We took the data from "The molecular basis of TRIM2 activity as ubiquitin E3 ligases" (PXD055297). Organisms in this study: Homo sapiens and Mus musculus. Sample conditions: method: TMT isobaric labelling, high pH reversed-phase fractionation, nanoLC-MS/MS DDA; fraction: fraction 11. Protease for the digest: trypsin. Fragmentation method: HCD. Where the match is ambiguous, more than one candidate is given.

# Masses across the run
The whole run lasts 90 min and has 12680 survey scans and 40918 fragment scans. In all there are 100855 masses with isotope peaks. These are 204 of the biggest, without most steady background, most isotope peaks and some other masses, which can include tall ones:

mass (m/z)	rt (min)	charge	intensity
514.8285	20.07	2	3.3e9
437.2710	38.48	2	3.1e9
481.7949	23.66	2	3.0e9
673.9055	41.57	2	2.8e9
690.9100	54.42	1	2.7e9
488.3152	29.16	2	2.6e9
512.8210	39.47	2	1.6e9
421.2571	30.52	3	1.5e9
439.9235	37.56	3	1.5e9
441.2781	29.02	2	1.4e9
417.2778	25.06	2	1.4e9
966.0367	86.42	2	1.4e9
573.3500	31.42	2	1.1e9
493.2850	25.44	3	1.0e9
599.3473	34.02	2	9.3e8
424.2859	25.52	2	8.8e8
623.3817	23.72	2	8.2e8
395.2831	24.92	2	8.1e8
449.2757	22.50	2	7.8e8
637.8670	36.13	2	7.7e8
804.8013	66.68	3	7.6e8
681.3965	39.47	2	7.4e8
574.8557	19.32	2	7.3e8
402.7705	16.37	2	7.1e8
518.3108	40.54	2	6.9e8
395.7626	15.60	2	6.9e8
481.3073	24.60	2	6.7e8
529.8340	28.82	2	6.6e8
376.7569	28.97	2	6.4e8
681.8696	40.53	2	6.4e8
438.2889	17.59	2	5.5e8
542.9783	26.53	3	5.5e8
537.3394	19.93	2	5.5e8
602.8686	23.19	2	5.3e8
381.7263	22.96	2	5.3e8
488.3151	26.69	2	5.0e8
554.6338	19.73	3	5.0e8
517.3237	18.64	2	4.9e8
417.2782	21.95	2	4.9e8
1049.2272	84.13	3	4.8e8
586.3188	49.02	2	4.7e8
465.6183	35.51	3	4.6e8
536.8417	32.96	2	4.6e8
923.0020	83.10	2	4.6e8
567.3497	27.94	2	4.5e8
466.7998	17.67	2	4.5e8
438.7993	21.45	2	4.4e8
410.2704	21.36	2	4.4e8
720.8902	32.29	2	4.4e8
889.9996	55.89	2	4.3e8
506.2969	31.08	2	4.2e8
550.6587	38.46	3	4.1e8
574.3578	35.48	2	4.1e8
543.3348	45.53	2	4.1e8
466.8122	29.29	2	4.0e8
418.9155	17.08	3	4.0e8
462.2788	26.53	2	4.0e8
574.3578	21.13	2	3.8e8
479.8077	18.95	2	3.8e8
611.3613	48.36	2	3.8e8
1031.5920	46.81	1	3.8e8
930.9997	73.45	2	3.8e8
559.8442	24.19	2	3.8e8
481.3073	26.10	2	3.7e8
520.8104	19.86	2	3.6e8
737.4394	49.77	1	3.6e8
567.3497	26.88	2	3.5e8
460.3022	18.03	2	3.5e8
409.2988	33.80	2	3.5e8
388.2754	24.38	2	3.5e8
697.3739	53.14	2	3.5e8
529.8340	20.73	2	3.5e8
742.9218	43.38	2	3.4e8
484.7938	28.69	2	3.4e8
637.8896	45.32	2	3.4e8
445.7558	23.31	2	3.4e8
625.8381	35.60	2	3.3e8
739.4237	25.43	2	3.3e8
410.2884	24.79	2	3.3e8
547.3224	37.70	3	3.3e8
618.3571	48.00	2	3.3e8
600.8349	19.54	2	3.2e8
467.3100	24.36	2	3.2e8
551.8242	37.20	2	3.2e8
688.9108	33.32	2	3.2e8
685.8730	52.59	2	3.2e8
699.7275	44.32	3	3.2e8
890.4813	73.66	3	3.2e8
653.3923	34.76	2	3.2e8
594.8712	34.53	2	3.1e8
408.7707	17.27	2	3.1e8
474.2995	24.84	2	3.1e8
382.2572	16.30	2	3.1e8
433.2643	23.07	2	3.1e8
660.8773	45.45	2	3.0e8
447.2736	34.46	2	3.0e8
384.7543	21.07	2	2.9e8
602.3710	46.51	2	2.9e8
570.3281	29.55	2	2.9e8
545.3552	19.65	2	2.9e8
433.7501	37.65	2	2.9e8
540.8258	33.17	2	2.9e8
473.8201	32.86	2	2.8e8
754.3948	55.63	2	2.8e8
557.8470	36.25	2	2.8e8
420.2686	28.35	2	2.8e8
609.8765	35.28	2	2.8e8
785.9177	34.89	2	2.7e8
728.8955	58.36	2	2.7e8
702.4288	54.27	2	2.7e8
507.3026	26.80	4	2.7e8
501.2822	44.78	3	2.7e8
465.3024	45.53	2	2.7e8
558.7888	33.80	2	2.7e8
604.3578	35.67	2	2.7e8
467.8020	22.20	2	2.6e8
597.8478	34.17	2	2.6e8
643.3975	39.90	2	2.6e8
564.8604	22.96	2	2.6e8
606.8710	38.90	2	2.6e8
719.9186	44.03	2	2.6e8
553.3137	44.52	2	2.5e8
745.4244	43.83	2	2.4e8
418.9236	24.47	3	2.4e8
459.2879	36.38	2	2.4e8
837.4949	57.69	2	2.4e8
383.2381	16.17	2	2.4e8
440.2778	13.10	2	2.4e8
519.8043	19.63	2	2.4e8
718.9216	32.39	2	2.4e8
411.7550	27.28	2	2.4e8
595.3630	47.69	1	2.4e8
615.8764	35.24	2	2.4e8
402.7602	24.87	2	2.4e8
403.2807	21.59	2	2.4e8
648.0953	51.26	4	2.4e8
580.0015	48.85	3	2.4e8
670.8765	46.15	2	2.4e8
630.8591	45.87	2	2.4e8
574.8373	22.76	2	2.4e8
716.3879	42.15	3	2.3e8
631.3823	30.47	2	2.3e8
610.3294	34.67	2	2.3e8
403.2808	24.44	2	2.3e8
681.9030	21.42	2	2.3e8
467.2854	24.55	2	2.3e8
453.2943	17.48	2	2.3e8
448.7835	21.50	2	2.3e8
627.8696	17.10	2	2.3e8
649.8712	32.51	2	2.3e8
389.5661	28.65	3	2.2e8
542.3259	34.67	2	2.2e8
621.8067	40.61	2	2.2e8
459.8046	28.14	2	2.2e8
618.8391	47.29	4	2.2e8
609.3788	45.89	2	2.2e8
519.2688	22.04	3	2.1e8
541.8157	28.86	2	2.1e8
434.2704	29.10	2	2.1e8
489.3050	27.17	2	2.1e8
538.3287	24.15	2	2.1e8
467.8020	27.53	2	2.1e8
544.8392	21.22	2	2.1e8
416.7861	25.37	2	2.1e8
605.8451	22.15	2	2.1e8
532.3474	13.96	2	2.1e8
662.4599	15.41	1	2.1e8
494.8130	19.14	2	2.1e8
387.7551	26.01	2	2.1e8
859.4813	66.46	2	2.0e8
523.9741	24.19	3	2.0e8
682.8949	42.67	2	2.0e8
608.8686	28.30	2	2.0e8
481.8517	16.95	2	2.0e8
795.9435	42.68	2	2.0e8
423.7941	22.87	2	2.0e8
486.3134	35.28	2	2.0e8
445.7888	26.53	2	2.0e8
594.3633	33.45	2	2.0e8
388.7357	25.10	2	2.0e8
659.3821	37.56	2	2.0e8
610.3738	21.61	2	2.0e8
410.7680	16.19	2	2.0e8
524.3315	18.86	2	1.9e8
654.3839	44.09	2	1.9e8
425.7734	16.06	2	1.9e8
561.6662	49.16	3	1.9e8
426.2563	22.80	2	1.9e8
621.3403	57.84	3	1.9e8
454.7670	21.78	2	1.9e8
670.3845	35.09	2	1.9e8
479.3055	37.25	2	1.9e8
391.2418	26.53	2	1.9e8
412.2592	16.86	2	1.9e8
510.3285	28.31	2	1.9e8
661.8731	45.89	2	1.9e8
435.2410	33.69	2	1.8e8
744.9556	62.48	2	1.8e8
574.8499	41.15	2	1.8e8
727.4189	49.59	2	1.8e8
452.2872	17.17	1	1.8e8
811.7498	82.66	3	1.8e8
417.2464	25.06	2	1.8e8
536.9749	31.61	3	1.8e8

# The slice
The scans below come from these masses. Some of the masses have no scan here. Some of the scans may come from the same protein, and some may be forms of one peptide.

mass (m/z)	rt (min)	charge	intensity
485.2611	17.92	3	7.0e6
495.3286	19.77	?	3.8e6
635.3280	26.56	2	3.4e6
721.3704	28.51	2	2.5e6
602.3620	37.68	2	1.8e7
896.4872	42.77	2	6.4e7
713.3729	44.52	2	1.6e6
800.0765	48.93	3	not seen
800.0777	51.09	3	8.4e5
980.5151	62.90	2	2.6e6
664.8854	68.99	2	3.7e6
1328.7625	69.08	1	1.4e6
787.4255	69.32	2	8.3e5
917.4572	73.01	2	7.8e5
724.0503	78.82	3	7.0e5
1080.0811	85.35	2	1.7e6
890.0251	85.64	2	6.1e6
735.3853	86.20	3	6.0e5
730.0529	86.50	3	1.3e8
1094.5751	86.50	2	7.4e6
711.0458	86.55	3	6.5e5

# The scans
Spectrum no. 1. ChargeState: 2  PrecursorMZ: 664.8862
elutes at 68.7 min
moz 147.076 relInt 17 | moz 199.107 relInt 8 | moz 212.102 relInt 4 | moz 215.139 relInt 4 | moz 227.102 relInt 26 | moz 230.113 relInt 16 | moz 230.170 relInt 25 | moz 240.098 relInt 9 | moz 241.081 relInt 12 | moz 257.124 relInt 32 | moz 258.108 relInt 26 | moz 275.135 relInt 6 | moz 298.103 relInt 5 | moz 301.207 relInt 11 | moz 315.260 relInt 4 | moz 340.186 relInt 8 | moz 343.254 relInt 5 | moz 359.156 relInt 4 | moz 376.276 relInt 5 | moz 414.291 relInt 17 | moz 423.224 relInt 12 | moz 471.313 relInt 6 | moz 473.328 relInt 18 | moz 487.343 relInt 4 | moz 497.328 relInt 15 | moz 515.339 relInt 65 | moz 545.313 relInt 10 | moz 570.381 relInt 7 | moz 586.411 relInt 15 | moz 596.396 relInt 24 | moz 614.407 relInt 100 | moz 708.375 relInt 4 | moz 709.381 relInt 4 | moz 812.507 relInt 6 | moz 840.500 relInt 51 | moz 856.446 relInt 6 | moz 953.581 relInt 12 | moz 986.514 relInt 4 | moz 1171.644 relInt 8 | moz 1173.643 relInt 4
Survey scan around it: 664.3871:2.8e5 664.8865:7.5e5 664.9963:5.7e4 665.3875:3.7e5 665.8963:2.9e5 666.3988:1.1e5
Possible identities:
1. [TMT6plex]-ALTVPELTQQ [99%]
From: Tubulin beta-2B chain (Tubb2b, Q9CWF2) (or a close relative)
Peak assignments:
147.076	y1
199.107	int(PE-CO)
212.102	int(TQ-H2O)
215.139	int(LT)
227.102	int(PE)
230.113	int(TQ)
230.170	cleaved tag
257.124	y2-H2O
258.108	y2-NH3
275.135	y2
301.207	b1
340.186	int(PEL)
359.156	y3-NH3
414.291	b2
487.343	a3
497.328	b3-H2O
515.339	b3
586.411	a4
596.396	b4-H2O
614.407	b4
812.507	a6
840.500	b6
953.581	b7

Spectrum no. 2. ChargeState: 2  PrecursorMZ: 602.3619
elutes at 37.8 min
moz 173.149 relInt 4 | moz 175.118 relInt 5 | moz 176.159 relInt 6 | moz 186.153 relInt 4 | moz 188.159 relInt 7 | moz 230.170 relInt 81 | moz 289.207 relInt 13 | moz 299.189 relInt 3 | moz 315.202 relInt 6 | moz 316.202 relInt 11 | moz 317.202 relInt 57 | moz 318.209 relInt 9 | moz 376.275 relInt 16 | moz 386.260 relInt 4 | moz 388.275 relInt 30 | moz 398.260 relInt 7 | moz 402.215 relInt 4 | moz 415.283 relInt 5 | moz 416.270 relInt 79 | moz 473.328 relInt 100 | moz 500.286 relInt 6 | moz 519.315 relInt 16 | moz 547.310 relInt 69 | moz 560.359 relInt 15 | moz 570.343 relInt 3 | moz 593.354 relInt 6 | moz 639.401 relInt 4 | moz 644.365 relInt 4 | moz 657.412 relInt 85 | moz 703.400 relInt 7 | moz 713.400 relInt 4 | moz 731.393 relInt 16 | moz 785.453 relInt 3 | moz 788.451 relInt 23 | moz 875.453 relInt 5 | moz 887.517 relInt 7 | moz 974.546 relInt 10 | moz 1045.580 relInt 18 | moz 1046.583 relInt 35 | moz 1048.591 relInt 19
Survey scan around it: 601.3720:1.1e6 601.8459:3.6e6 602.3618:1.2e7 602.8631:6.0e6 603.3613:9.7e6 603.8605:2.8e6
Possible identities:
1. [TMT6plex]-SVMPSPK[TMT6plex] [99%]
From: Tubulin beta-2B chain (Tubb2b, Q9CWF2) (or a close relative)
Peak assignments:
230.170	cleaved tag
289.207	a1
317.202	b1
376.275	y1
388.275	a2
398.260	b2-H2O
416.270	b2
473.328	y2
519.315	a3
547.310	b3
560.359	y3
593.354	p-H2O++
639.401	y4-H2O
644.365	b4
657.412	y4
703.400	a5
731.393	b5
788.451	y5
887.517	y6

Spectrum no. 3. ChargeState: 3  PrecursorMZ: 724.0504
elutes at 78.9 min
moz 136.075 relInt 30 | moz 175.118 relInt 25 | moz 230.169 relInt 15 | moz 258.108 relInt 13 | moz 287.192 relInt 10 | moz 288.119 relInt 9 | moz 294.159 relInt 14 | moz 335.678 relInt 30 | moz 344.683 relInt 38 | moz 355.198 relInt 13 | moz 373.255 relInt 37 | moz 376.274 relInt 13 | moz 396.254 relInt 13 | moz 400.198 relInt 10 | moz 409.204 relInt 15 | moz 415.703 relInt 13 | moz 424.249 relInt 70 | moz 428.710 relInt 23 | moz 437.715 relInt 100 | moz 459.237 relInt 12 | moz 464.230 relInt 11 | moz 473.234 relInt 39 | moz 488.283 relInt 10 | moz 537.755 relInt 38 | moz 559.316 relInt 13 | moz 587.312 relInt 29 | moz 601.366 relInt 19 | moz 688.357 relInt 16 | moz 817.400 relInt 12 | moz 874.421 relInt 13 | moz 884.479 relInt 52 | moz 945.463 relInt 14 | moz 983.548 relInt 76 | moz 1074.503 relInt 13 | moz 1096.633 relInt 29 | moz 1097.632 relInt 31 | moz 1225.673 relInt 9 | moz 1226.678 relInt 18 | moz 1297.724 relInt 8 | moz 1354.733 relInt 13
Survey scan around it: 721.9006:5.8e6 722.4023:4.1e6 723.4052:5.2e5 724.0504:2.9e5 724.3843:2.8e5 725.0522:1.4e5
Possible identities:
1. [TMT6plex]-GHYTEGAELVDS[Dehydrated]VLDVVR [55%]
2. [TMT6plex]-GHYTEGAELVD[Dehydrated]SVLDVVR [35%]
From: Tubulin beta-2B chain (Tubb2b, Q9CWF2) (or a close relative)
Peak assignments for the first candidate:
136.075	Y immonium
175.118	y1
230.169	cleaved tag
258.108	int(EGA)
287.192	b1
288.119	int(TEG)
294.159	b3++
335.678	b4-H2O++
344.683	b4++
373.255	y3
396.254	a2
400.198	b5-H2O++
409.204	b5++
424.249	b2
428.710	b6-H2O++
437.715	b6++
464.230	b7-H2O++
473.234	b7++
488.283	y4
537.755	b8++
559.316	a3
587.312	b3
601.366	y5
688.357	b4
817.400	b5
874.421	b6
884.479	y8
945.463	b7
983.548	y9
1074.503	b8
1096.633	y10
1097.632	y10 isotope
1225.673	y11

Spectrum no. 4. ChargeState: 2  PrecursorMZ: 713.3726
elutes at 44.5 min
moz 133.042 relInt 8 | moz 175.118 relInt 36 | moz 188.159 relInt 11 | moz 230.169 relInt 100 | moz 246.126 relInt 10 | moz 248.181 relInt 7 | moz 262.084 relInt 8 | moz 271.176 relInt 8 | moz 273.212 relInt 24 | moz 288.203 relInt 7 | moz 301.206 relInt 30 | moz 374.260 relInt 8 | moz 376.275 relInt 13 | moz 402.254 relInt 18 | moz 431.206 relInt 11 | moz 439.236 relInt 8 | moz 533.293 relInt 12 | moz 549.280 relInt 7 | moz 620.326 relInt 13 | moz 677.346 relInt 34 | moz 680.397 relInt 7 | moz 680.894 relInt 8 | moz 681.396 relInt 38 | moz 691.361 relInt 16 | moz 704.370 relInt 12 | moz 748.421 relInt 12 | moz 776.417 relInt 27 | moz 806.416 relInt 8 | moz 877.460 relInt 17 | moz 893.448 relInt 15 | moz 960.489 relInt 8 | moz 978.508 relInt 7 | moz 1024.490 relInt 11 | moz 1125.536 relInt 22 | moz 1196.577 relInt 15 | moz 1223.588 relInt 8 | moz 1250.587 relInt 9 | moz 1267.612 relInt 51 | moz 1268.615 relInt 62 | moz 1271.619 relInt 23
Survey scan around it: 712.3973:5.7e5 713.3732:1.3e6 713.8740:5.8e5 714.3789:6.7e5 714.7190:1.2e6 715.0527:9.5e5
Possible identities:
1. [TMT6plex]-ATMSGVTTC[Carbamidomethyl]LR [99%]
From: Tubulin beta-2B chain (Tubb2b, Q9CWF2) (or a close relative)
Peak assignments:
133.042	C(cam) immonium
175.118	y1
230.169	cleaved tag
262.084	int(TC[Carbamidomethyl])
271.176	y2-NH3
273.212	a1
288.203	y2
301.206	b1
374.260	a2
402.254	b2
431.206	y3-NH3
533.293	b3
549.280	y4
620.326	b4
677.346	b5
704.370	p-H2O++
748.421	a6
776.417	b6
806.416	y7
877.460	b7
893.448	y8
978.508	b8
1024.490	y9
1125.536	y10

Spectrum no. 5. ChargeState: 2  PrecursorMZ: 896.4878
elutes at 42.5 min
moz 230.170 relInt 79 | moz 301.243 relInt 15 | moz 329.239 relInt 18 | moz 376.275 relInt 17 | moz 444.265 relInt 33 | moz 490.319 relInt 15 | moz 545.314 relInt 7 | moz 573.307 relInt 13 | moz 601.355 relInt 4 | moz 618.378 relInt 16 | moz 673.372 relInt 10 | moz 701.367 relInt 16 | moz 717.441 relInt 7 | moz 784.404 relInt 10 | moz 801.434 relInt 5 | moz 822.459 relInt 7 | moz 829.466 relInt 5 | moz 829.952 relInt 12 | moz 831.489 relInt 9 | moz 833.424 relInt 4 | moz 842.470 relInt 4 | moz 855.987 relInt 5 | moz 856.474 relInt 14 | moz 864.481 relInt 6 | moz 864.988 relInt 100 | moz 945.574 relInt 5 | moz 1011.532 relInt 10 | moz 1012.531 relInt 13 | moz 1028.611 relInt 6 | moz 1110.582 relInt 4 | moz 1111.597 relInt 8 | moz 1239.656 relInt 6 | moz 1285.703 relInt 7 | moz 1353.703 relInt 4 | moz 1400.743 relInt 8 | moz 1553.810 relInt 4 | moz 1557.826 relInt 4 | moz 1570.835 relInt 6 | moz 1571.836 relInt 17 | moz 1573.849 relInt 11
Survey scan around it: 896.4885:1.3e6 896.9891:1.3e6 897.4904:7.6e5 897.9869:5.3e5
Possible identities:
1. [TMT6plex]-VDEQM[Oxidation]LNVQNK[TMT6plex] [99%]
From: Tubulin beta-2B chain (Tubb2b, Q9CWF2) (or a close relative)
Peak assignments:
230.170	cleaved tag
301.243	a1
329.239	b1
376.275	y1
444.265	b2
490.319	y2
545.314	a3
573.307	b3
601.355	y3-NH3
618.378	y3
673.372	a4
701.367	b4
717.441	y4
784.404	b5-CH4SO
831.489	y5
1011.532	b7-CH4SO
1012.531	b7-CH4SO isotope

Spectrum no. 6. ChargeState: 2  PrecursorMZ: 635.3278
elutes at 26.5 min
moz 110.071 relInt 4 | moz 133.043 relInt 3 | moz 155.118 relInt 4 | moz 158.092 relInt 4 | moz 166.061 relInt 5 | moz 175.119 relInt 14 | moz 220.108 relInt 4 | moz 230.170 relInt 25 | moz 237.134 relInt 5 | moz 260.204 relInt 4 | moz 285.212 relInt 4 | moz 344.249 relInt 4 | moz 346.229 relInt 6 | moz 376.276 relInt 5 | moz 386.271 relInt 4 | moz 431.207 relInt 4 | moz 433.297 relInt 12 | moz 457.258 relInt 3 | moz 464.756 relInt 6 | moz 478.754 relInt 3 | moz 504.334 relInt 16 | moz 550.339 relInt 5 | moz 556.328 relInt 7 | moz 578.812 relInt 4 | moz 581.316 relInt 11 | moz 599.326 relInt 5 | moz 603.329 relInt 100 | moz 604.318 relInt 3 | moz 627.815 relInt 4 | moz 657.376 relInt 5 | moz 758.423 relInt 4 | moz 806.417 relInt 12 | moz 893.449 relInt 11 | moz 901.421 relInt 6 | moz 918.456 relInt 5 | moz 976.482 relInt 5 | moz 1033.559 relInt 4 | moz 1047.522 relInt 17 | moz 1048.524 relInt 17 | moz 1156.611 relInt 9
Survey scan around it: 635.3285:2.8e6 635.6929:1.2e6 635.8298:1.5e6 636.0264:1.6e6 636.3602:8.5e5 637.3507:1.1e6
Relative to scan 4, the neutral mass is about 156.09 Da lighter. The peaks in common include that scan's y1, y7 and y8.
Possible identities:
1. [TMT6plex]-M[Oxidation]SGVTTC[Carbamidomethyl]LR [80%]
From: Tubulin beta-2B chain (Tubb2b, Q9CWF2) (or a close relative), if the peptide is right
Peak assignments:
133.043	C(cam) immonium
158.092	y1-NH3
175.119	y1
230.170	cleaved tag
431.207	y3-NH3
457.258	b3-CH4SO
556.328	b4-CH4SO
603.329	p-CH4SO++
657.376	b5-CH4SO
758.423	b6-CH4SO
806.417	y7
893.449	y8
918.456	b7-CH4SO

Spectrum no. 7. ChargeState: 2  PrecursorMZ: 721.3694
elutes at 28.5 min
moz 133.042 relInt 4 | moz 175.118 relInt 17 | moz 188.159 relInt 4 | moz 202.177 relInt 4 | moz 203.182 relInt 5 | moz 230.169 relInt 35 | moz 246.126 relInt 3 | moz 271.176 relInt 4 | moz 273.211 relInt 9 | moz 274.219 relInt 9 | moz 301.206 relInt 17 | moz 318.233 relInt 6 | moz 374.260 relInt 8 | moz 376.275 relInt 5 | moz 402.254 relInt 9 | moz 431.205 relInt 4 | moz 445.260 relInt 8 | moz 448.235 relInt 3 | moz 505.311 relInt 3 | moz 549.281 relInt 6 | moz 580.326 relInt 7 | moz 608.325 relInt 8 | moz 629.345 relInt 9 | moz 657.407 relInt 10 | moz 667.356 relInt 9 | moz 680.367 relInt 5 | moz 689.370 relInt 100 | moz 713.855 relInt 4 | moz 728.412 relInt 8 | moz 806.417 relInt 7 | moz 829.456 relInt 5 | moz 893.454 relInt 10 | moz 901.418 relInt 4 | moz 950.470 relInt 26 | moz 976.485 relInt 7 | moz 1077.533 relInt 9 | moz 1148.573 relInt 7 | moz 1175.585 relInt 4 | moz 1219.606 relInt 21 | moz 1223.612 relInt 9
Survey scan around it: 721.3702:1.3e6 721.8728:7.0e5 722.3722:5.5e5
Against scan 4, the neutral mass is about 15.99 Da heavier. Recurring here: scan 4's b1, b2, y1 and y7. Moved by the same mass: scan 4's b3 to 549.281, b7 to 893.454.
Possible identities:
1. [TMT6plex]-ATM[Oxidation]SGVTTC[Carbamidomethyl]LR [99%]
From: Tubulin beta-2B chain (Tubb2b, Q9CWF2) (or a close relative)
Peak assignments:
133.042	C(cam) immonium
175.118	y1
230.169	cleaved tag
271.176	y2-NH3
273.211	a1
301.206	b1
374.260	a2
402.254	b2
431.205	y3-NH3
448.235	y3
549.281	b3
629.345	b5-CH4SO
689.370	p-CH4SO++
728.412	b6-CH4SO
806.417	y7
829.456	b7-CH4SO
893.454	b7
976.485	b8-H2O
1077.533	y10-CH4SO

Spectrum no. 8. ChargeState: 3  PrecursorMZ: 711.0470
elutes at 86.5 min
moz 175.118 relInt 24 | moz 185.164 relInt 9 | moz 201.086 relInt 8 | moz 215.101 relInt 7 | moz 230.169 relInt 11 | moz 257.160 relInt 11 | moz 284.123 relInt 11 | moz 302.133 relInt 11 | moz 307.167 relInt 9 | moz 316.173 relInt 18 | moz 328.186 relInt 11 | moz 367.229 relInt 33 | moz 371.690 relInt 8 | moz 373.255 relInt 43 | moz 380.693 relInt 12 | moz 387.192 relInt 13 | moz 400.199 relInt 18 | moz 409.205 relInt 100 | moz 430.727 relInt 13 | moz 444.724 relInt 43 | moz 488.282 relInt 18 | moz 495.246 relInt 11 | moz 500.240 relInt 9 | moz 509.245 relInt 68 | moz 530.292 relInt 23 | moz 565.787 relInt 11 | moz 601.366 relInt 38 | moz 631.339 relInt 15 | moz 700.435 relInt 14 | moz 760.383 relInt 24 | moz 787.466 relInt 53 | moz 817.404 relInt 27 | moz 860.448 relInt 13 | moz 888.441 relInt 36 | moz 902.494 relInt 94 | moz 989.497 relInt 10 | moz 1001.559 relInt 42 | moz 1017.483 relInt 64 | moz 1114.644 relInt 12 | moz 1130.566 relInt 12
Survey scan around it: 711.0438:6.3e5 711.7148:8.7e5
Possible identities:
1. [TMT6plex]-HYTEGAELVDSVLDVVR [99%]
From: Tubulin beta-2B chain (Tubb2b, Q9CWF2) (or a close relative)
Peak assignments:
175.118	y1
201.086	int(AE)
215.101	int(VD)
230.169	cleaved tag
257.160	y2-NH3
284.123	int(VDS-H2O)
302.133	int(VDS)
307.167	b3-H2O++
316.173	b3++
328.186	int(LVD)
367.229	b1
371.690	b4-H2O++
373.255	y3
380.693	b4++
400.199	b5-H2O++
409.205	b5++
444.724	b6++
488.282	y4
500.240	b7-H2O++
509.245	b7++
530.292	b2
565.787	b8++
601.366	y5
631.339	b3
700.435	y6
760.383	b4
787.466	y7
817.404	b5
860.448	a6
888.441	b6
902.494	y8
1001.559	y9
1017.483	b7
1114.644	y10
1130.566	b8

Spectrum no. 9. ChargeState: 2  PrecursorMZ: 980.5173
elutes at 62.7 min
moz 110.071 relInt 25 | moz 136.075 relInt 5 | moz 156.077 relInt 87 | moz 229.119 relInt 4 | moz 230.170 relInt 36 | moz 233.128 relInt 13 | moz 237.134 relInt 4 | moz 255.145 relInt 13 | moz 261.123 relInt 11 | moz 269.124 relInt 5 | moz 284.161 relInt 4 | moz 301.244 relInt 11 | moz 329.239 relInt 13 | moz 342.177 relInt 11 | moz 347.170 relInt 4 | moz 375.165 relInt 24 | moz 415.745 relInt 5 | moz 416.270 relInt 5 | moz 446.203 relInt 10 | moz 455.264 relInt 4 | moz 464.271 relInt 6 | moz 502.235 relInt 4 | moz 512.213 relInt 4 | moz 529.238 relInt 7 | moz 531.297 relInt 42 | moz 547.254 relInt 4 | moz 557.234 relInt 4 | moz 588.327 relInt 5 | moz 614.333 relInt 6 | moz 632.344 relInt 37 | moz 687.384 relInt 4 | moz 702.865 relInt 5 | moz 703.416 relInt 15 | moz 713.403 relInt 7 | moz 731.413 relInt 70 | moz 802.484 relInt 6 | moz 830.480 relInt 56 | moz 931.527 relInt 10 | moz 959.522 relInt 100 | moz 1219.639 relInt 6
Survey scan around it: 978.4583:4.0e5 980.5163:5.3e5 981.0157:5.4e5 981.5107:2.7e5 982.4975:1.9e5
Possible identities:
1. [TMT6plex]-VSDTVVEPYNATLSVH [99%]
From: Tubulin beta-2B chain (Tubb2b, Q9CWF2) (or a close relative)
Peak assignments:
110.071	H immonium
136.075	Y immonium
156.077	y1
229.119	int(VE)
230.170	cleaved tag
233.128	int(PY-CO)
237.134	y2-H2O
255.145	y2
261.123	int(PY)
301.244	a1
329.239	b1
342.177	y3
375.165	int(PYN)
416.270	b2
446.203	int(PYNA)
455.264	y4
531.297	b3
547.254	int(PYNAT)
614.333	b4-H2O
632.344	b4
703.416	a5
713.403	b5-H2O
731.413	b5
802.484	a6
830.480	b6
931.527	a7
959.522	b7
1219.639	b9

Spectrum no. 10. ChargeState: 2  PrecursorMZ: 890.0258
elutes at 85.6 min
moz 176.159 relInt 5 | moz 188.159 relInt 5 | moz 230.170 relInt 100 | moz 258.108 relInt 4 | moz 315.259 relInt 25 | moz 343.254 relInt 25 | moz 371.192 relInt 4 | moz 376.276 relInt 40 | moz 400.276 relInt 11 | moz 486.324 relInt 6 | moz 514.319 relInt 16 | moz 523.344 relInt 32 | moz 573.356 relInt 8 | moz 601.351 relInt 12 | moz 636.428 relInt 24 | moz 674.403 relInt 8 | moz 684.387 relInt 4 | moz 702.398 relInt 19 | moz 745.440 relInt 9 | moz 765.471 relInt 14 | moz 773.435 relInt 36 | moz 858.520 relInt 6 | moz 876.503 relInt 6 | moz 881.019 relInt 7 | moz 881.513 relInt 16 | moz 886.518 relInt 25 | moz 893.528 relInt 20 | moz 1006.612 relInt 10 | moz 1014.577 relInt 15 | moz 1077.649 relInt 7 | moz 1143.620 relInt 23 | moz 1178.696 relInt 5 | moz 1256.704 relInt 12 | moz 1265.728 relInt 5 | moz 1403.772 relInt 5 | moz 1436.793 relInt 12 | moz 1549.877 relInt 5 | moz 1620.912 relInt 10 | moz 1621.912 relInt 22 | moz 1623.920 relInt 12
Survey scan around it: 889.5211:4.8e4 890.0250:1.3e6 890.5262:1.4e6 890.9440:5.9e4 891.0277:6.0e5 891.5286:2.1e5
Possible identities:
1. [TMT6plex]-IGNSTAIQELFK[TMT6plex] [99%]
From: Tubulin beta-2B chain (Tubb2b, Q9CWF2) (or a close relative)
Peak assignments:
230.170	cleaved tag
258.108	int(QE)
315.259	a1
343.254	b1
371.192	int(IQE)
376.276	y1
400.276	b2
486.324	a3
514.319	b3
523.344	y2
573.356	a4
601.351	b4
636.428	y3
674.403	a5
684.387	b5-H2O
702.398	b5
745.440	a6
765.471	y4
773.435	b6
858.520	a7
876.503	y5-NH3
881.019	p-H2O++
881.513	p-NH3++
886.518	b7
893.528	y5
1006.612	y6
1014.577	b8
1077.649	y7
1143.620	b9
1178.696	y8
1256.704	b10
1265.728	y9
1403.772	b11
1436.793	y11

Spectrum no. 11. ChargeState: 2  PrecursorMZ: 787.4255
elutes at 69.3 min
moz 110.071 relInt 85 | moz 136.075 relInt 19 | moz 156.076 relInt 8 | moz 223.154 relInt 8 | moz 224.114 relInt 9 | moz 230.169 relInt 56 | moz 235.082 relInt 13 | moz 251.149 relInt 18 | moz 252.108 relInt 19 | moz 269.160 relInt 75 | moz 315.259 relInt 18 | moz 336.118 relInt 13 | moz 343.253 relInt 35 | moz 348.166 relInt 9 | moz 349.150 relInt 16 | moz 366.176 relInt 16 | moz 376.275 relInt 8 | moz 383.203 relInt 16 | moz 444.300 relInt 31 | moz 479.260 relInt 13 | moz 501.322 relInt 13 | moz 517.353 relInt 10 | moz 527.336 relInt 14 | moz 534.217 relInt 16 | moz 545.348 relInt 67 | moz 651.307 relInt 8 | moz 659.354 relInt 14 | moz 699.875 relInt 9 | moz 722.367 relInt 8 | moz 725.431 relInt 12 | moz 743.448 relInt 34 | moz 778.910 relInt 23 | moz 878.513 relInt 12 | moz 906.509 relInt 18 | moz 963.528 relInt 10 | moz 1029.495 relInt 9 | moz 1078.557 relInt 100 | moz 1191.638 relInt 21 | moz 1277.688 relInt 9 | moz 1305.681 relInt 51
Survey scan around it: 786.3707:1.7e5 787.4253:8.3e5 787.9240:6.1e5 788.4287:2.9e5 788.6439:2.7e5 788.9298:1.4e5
Possible identities:
1. [TMT6plex]-LTTPTYGDLNHL [99%]
From: Tubulin beta-2B chain (Tubb2b, Q9CWF2) (or a close relative)
Peak assignments:
110.071	H immonium
136.075	Y immonium
224.114	int(NH-CO)
230.169	cleaved tag
251.149	y2-H2O
252.108	int(NH)
269.160	y2
315.259	a1
336.118	int(YGD)
343.253	b1
366.176	y3-NH3
383.203	y3
444.300	b2
479.260	y4-NH3
517.353	a3
527.336	b3-H2O
534.217	int(PTYGD)
545.348	b3
651.307	y6-NH3
725.431	b5-H2O
743.448	b5
778.910	p-NH3++
878.513	a6
906.509	b6
963.528	b7
1029.495	y9
1078.557	b8
1191.638	b9
1277.688	a10
1305.681	b10

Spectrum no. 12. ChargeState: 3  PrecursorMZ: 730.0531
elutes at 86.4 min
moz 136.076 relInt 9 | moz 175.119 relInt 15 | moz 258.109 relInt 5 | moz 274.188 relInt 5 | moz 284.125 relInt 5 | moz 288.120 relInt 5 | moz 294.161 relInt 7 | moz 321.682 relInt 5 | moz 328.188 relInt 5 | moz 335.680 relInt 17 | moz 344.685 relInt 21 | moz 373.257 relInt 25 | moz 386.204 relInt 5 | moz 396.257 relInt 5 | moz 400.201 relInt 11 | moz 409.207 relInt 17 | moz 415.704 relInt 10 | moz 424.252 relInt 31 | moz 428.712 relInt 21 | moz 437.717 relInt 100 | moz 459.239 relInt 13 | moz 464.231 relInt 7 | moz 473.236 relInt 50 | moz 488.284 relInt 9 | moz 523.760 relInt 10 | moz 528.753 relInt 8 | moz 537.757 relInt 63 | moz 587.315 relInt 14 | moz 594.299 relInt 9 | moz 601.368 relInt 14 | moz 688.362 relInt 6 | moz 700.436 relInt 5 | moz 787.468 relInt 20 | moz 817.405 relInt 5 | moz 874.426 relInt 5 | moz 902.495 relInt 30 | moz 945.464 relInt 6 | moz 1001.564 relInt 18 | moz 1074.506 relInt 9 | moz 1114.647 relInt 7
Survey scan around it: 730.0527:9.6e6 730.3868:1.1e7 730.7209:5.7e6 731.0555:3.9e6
Against scan 8, the neutral mass is about 57.02 Da heavier. Shared peaks include scan 8's y3, y4, y5, y6, y7, y8, y9 and y10. Shifted by that mass, divided by the ion's charge: that scan's b1 to 424.252 (b2 here), b2 to 587.315 (b3 here), b3 to 688.362 (b4 here), b3++ to 344.685 (b4++ here), b4 to 817.405 (b5 here).
Possible identities:
1. [TMT6plex]-GHYTEGAELVDSVLDVVR [99%]
From: Tubulin beta-2B chain (Tubb2b, Q9CWF2) (or a close relative)
Peak assignments:
136.076	Y immonium
175.119	y1
258.109	int(EGA)
274.188	y2
288.120	int(TEG)
294.161	b3++
328.188	int(LVD)
335.680	b4-H2O++
344.685	b4++
373.257	y3
396.257	a2
400.201	b5-H2O++
409.207	b5++
424.252	b2
428.712	b6-H2O++
437.717	b6++
464.231	b7-H2O++
473.236	b7++
488.284	y4
528.753	b8-H2O++
537.757	b8++
587.315	b3
594.299	b9++
601.368	y5
688.362	b4
700.436	y6
787.468	y7
817.405	b5
874.426	b6
902.495	y8
945.464	b7
1001.564	y9
1074.506	b8
1114.647	y10

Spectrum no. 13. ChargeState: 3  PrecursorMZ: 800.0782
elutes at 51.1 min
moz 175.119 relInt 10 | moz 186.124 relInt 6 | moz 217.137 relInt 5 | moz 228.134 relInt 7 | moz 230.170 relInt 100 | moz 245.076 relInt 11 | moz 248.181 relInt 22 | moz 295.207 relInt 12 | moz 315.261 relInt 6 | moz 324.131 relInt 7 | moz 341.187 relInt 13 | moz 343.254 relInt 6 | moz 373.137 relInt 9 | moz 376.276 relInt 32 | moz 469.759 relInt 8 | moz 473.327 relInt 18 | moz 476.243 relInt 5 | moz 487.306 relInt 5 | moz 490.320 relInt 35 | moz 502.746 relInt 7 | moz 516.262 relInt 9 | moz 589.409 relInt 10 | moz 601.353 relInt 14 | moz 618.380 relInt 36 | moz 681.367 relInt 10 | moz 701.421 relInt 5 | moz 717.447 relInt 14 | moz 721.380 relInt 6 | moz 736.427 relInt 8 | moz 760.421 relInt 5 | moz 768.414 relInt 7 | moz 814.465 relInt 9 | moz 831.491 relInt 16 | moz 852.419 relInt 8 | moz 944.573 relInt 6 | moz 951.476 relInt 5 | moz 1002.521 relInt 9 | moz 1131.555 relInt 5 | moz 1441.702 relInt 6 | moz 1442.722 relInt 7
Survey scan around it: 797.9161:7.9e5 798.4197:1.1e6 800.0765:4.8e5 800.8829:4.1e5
Relative to scan 5, this peptide measures about 606.25 Da heavier. The peaks in common include that scan's y1, y2, y3, y4 and y5.
Possible identities:
1. M[Oxidation]SMK[TMT6plex]EVDEQMLNVQNK[TMT6plex] [50%]
2. MSM[Oxidation]K[TMT6plex]EVDEQMLNVQNK[TMT6plex] [45%]
From: Tubulin beta-2B chain (Tubb2b, Q9CWF2) (or a close relative)
Peak assignments for the first candidate:
230.170	cleaved tag
373.137	int(DEQ)
376.276	y1
476.243	b6++
490.320	y2
601.353	y3-NH3
618.380	y3
717.447	y4
814.465	y5-NH3
831.491	y5
852.419	b5
944.573	y6
1002.521	b7-CH4SO
1131.555	b8-CH4SO

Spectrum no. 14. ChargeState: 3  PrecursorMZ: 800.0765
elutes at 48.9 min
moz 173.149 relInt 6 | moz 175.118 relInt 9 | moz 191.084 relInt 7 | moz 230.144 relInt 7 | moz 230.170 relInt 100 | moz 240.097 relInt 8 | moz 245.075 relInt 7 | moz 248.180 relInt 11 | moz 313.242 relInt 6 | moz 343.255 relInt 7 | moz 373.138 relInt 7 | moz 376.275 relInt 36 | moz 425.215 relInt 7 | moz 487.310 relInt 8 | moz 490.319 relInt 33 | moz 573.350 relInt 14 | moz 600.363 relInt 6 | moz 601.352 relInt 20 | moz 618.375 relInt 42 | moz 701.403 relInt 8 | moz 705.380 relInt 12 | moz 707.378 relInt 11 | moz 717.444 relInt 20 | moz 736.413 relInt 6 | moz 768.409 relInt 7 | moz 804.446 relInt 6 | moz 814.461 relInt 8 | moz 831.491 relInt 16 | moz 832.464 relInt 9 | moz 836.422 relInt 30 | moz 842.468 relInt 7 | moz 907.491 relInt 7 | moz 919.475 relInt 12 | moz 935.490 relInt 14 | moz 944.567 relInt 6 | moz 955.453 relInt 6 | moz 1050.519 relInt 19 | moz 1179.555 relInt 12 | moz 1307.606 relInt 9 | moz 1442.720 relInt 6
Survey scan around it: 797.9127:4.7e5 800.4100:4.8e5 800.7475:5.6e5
Compared with scan 5, this peptide measures about 606.25 Da heavier. The peaks in common include scan 5's y1, y2, y3, y4 and y5. Shifted by that mass: scan 5's b1 to 935.490 (b6 here), b2 to 1050.519 (b7 here), b3 to 1179.555 (b8 here), b4 to 1307.606 (b9 here).
Possible identities:
1. MSMK[TMT6plex]EVDEQM[Oxidation]LNVQNK[TMT6plex] [99%]
From: Tubulin beta-2B chain (Tubb2b, Q9CWF2) (or a close relative)
Peak assignments:
191.084	a2
230.170	cleaved tag
245.075	int(DE)
373.138	int(DEQ)
376.275	y1
487.310	int(K[TMT6plex]E)
490.319	y2
600.363	y3-H2O
601.352	y3-NH3
618.375	y3
701.403	int(K[TMT6plex]EVD)
705.380	int(SMK[TMT6plex]E)
707.378	b4
717.444	y4
814.461	y5-NH3
831.491	y5
836.422	b5
907.491	a6
935.490	b6
944.567	y6
1050.519	b7
1179.555	b8
1307.606	b9

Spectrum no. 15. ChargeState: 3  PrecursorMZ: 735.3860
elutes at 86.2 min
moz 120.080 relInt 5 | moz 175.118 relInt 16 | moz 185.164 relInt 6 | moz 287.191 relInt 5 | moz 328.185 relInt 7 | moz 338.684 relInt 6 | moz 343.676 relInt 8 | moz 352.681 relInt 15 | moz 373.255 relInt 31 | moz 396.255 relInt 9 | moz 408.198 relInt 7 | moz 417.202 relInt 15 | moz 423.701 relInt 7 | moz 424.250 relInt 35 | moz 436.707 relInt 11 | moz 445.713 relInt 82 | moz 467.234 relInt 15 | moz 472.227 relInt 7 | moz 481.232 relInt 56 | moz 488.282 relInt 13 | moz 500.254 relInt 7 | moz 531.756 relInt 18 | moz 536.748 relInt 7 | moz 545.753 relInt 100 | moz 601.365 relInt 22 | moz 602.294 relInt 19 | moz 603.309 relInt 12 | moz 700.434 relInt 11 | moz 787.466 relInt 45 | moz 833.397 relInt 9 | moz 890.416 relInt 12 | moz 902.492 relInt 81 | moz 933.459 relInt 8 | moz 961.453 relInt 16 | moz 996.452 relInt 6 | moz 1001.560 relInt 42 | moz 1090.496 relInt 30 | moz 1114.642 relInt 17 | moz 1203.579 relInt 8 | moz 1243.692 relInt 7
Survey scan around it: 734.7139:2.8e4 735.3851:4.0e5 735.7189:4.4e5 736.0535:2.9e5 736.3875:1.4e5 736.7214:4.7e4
Possible identities:
1. [TMT6plex]-GH[Oxidation]YTEGAELVDSVLDVVR [35%]
From: Tubulin beta-2B chain (Tubb2b, Q9CWF2) (or a close relative), if the peptide is right
Peak assignments:
175.118	y1
287.191	b1
328.185	int(LVD)
343.676	b4-H2O++
352.681	b4++
373.255	y3
408.198	b5-H2O++
417.202	b5++
436.707	b6-H2O++
445.713	b6++
472.227	b7-H2O++
481.232	b7++
488.282	y4
536.748	b8-H2O++
545.753	b8++
601.365	y5
602.294	b9++
603.309	b3
700.434	y6
787.466	y7
833.397	b5
890.416	b6
902.492	y8
933.459	a7
961.453	b7
1001.560	y9
1090.496	b8
1114.642	y10
1203.579	b9
1243.692	y11

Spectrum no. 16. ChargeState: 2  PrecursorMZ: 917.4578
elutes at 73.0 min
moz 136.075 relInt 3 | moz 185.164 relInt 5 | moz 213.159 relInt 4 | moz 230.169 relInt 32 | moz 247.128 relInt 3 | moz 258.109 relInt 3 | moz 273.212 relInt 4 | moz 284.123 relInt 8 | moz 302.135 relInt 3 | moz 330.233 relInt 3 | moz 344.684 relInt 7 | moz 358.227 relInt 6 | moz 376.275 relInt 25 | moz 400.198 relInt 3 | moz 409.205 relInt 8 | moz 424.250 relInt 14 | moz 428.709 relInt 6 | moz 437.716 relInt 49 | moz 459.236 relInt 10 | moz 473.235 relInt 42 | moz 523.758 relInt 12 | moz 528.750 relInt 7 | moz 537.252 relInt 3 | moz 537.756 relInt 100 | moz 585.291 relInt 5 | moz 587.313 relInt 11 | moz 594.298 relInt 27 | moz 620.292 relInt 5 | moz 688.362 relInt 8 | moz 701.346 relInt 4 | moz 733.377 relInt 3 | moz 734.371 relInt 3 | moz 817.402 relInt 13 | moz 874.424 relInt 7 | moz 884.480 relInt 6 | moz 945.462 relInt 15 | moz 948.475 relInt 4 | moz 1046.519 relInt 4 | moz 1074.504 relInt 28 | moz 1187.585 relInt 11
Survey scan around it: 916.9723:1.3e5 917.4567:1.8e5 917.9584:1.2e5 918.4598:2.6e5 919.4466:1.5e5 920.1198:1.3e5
Compared with scan 12, the neutral mass is about 354.24 Da lighter. Recurring here: that scan's b4, b5, b6, b7, b7++, b8, b8++ and b9++. Moved by the same mass: that scan's y5 to 247.128 (y2 here).
Possible identities:
1. [TMT6plex]-GHYTEGAELVDSVLD [99%]
From: Tubulin beta-2B chain (Tubb2b, Q9CWF2) (or a close relative)
Peak assignments:
136.075	Y immonium
185.164	int(LV-CO)
213.159	int(LV)
230.169	cleaved tag
247.128	y2
258.109	int(EGA)
284.123	int(VDS-H2O)
302.135	int(VDS)
424.250	b2
473.235	b7++
528.750	b8-H2O++
537.756	b8++
585.291	b9-H2O++
587.313	b3
594.298	b9++
688.362	b4
701.346	b11++
817.402	b5
874.424	b6
945.462	b7
1074.504	b8
1187.585	b9

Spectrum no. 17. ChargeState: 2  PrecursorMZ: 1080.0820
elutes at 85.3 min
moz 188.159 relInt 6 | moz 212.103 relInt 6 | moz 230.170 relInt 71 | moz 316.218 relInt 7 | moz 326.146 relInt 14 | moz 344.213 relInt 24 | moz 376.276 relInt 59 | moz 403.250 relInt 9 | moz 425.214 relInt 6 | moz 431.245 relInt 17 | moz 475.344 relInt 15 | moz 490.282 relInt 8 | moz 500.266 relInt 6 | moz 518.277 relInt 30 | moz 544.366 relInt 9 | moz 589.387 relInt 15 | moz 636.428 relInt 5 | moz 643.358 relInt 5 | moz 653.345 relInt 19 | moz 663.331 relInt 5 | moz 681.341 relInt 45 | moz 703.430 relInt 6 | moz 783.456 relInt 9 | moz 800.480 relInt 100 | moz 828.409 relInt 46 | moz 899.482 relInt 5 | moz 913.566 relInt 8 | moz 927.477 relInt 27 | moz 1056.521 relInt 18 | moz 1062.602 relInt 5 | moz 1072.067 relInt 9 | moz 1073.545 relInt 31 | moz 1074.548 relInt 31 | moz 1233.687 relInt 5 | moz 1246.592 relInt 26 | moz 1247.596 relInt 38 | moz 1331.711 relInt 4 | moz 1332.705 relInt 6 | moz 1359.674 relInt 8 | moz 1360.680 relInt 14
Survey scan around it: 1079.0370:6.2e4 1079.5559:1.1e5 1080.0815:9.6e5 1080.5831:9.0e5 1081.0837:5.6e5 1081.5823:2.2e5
Possible identities:
1. [TMT6plex]-NSSYFVEW[Trp->Kynurenin]IPNNVK[TMT6plex] [90%]
From: Tubulin beta-2B chain (Tubb2b, Q9CWF2) (or a close relative)
Peak assignments:
212.103	int(PN)
230.170	cleaved tag
316.218	a1
326.146	int(PNN)
344.213	b1
376.276	y1
403.250	a2
425.214	int(PNNV)
431.245	b2
475.344	y2
490.282	a3
500.266	b3-H2O
518.277	b3
589.387	y3
653.345	a4
663.331	b4-H2O
681.341	b4
703.430	y4
783.456	y5-NH3
800.480	y5
828.409	b5
899.482	a6
913.566	y6
927.477	b6
1056.521	b7
1246.592	b8
1247.596	b8 isotope
1359.674	b9

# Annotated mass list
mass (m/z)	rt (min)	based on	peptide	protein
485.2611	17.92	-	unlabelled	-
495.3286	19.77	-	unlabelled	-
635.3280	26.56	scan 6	[TMT6plex]-M[Oxidation]SGVTTC[Carbamidomethyl]LR (uncertain)	Tubb2b (or a close relative), if the peptide is right
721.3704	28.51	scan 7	[TMT6plex]-ATM[Oxidation]SGVTTC[Carbamidomethyl]LR	Tubb2b (or a close relative)
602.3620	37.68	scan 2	[TMT6plex]-SVMPSPK[TMT6plex]	Tubb2b (or a close relative)
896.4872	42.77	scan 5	[TMT6plex]-VDEQM[Oxidation]LNVQNK[TMT6plex]	Tubb2b (or a close relative)
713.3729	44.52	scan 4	[TMT6plex]-ATMSGVTTC[Carbamidomethyl]LR	Tubb2b (or a close relative)
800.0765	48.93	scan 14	MSMK[TMT6plex]EVDEQM[Oxidation]LNVQNK[TMT6plex]	Tubb2b (or a close relative)
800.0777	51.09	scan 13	M[Oxidation]SMK[TMT6plex]EVDEQMLNVQNK[TMT6plex] (site uncertain)	Tubb2b (or a close relative)
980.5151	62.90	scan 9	[TMT6plex]-VSDTVVEPYNATLSVH	Tubb2b (or a close relative)
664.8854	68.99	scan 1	[TMT6plex]-ALTVPELTQQ	Tubb2b (or a close relative)
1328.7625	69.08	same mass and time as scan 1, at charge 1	[TMT6plex]-ALTVPELTQQ	Tubb2b (or a close relative)
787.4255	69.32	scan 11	[TMT6plex]-LTTPTYGDLNHL	Tubb2b (or a close relative)
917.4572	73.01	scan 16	[TMT6plex]-GHYTEGAELVDSVLD	Tubb2b (or a close relative)
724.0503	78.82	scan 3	[TMT6plex]-GHYTEGAELVDS[Dehydrated]VLDVVR (site uncertain)	Tubb2b (or a close relative)
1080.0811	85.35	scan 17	[TMT6plex]-NSSYFVEW[Trp->Kynurenin]IPNNVK[TMT6plex]	Tubb2b (or a close relative)
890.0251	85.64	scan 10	[TMT6plex]-IGNSTAIQELFK[TMT6plex]	Tubb2b (or a close relative)
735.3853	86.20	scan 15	[TMT6plex]-GH[Oxidation]YTEGAELVDSVLDVVR (only a guess)	Tubb2b (or a close relative), if the peptide is right
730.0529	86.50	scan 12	[TMT6plex]-GHYTEGAELVDSVLDVVR	Tubb2b (or a close relative)
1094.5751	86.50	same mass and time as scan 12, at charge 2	[TMT6plex]-GHYTEGAELVDSVLDVVR	Tubb2b (or a close relative)
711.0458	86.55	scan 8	[TMT6plex]-HYTEGAELVDSVLDVVR	Tubb2b (or a close relative)

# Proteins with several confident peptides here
- Scans 1, 2, 3, 4, 5, 7, 8, 9, 10, 11, 12, 13, 14, 16 and 17: 12 peptides of Tubulin beta-2B chain (Tubb2b, Q9CWF2). These scans cover residues 104-121, 168-190, 217-228, 231-241, 283-292, 321-350 and 368-379 of its 445 residues. Each could also come from a close relative. Scans 6 and 15 may belong here too.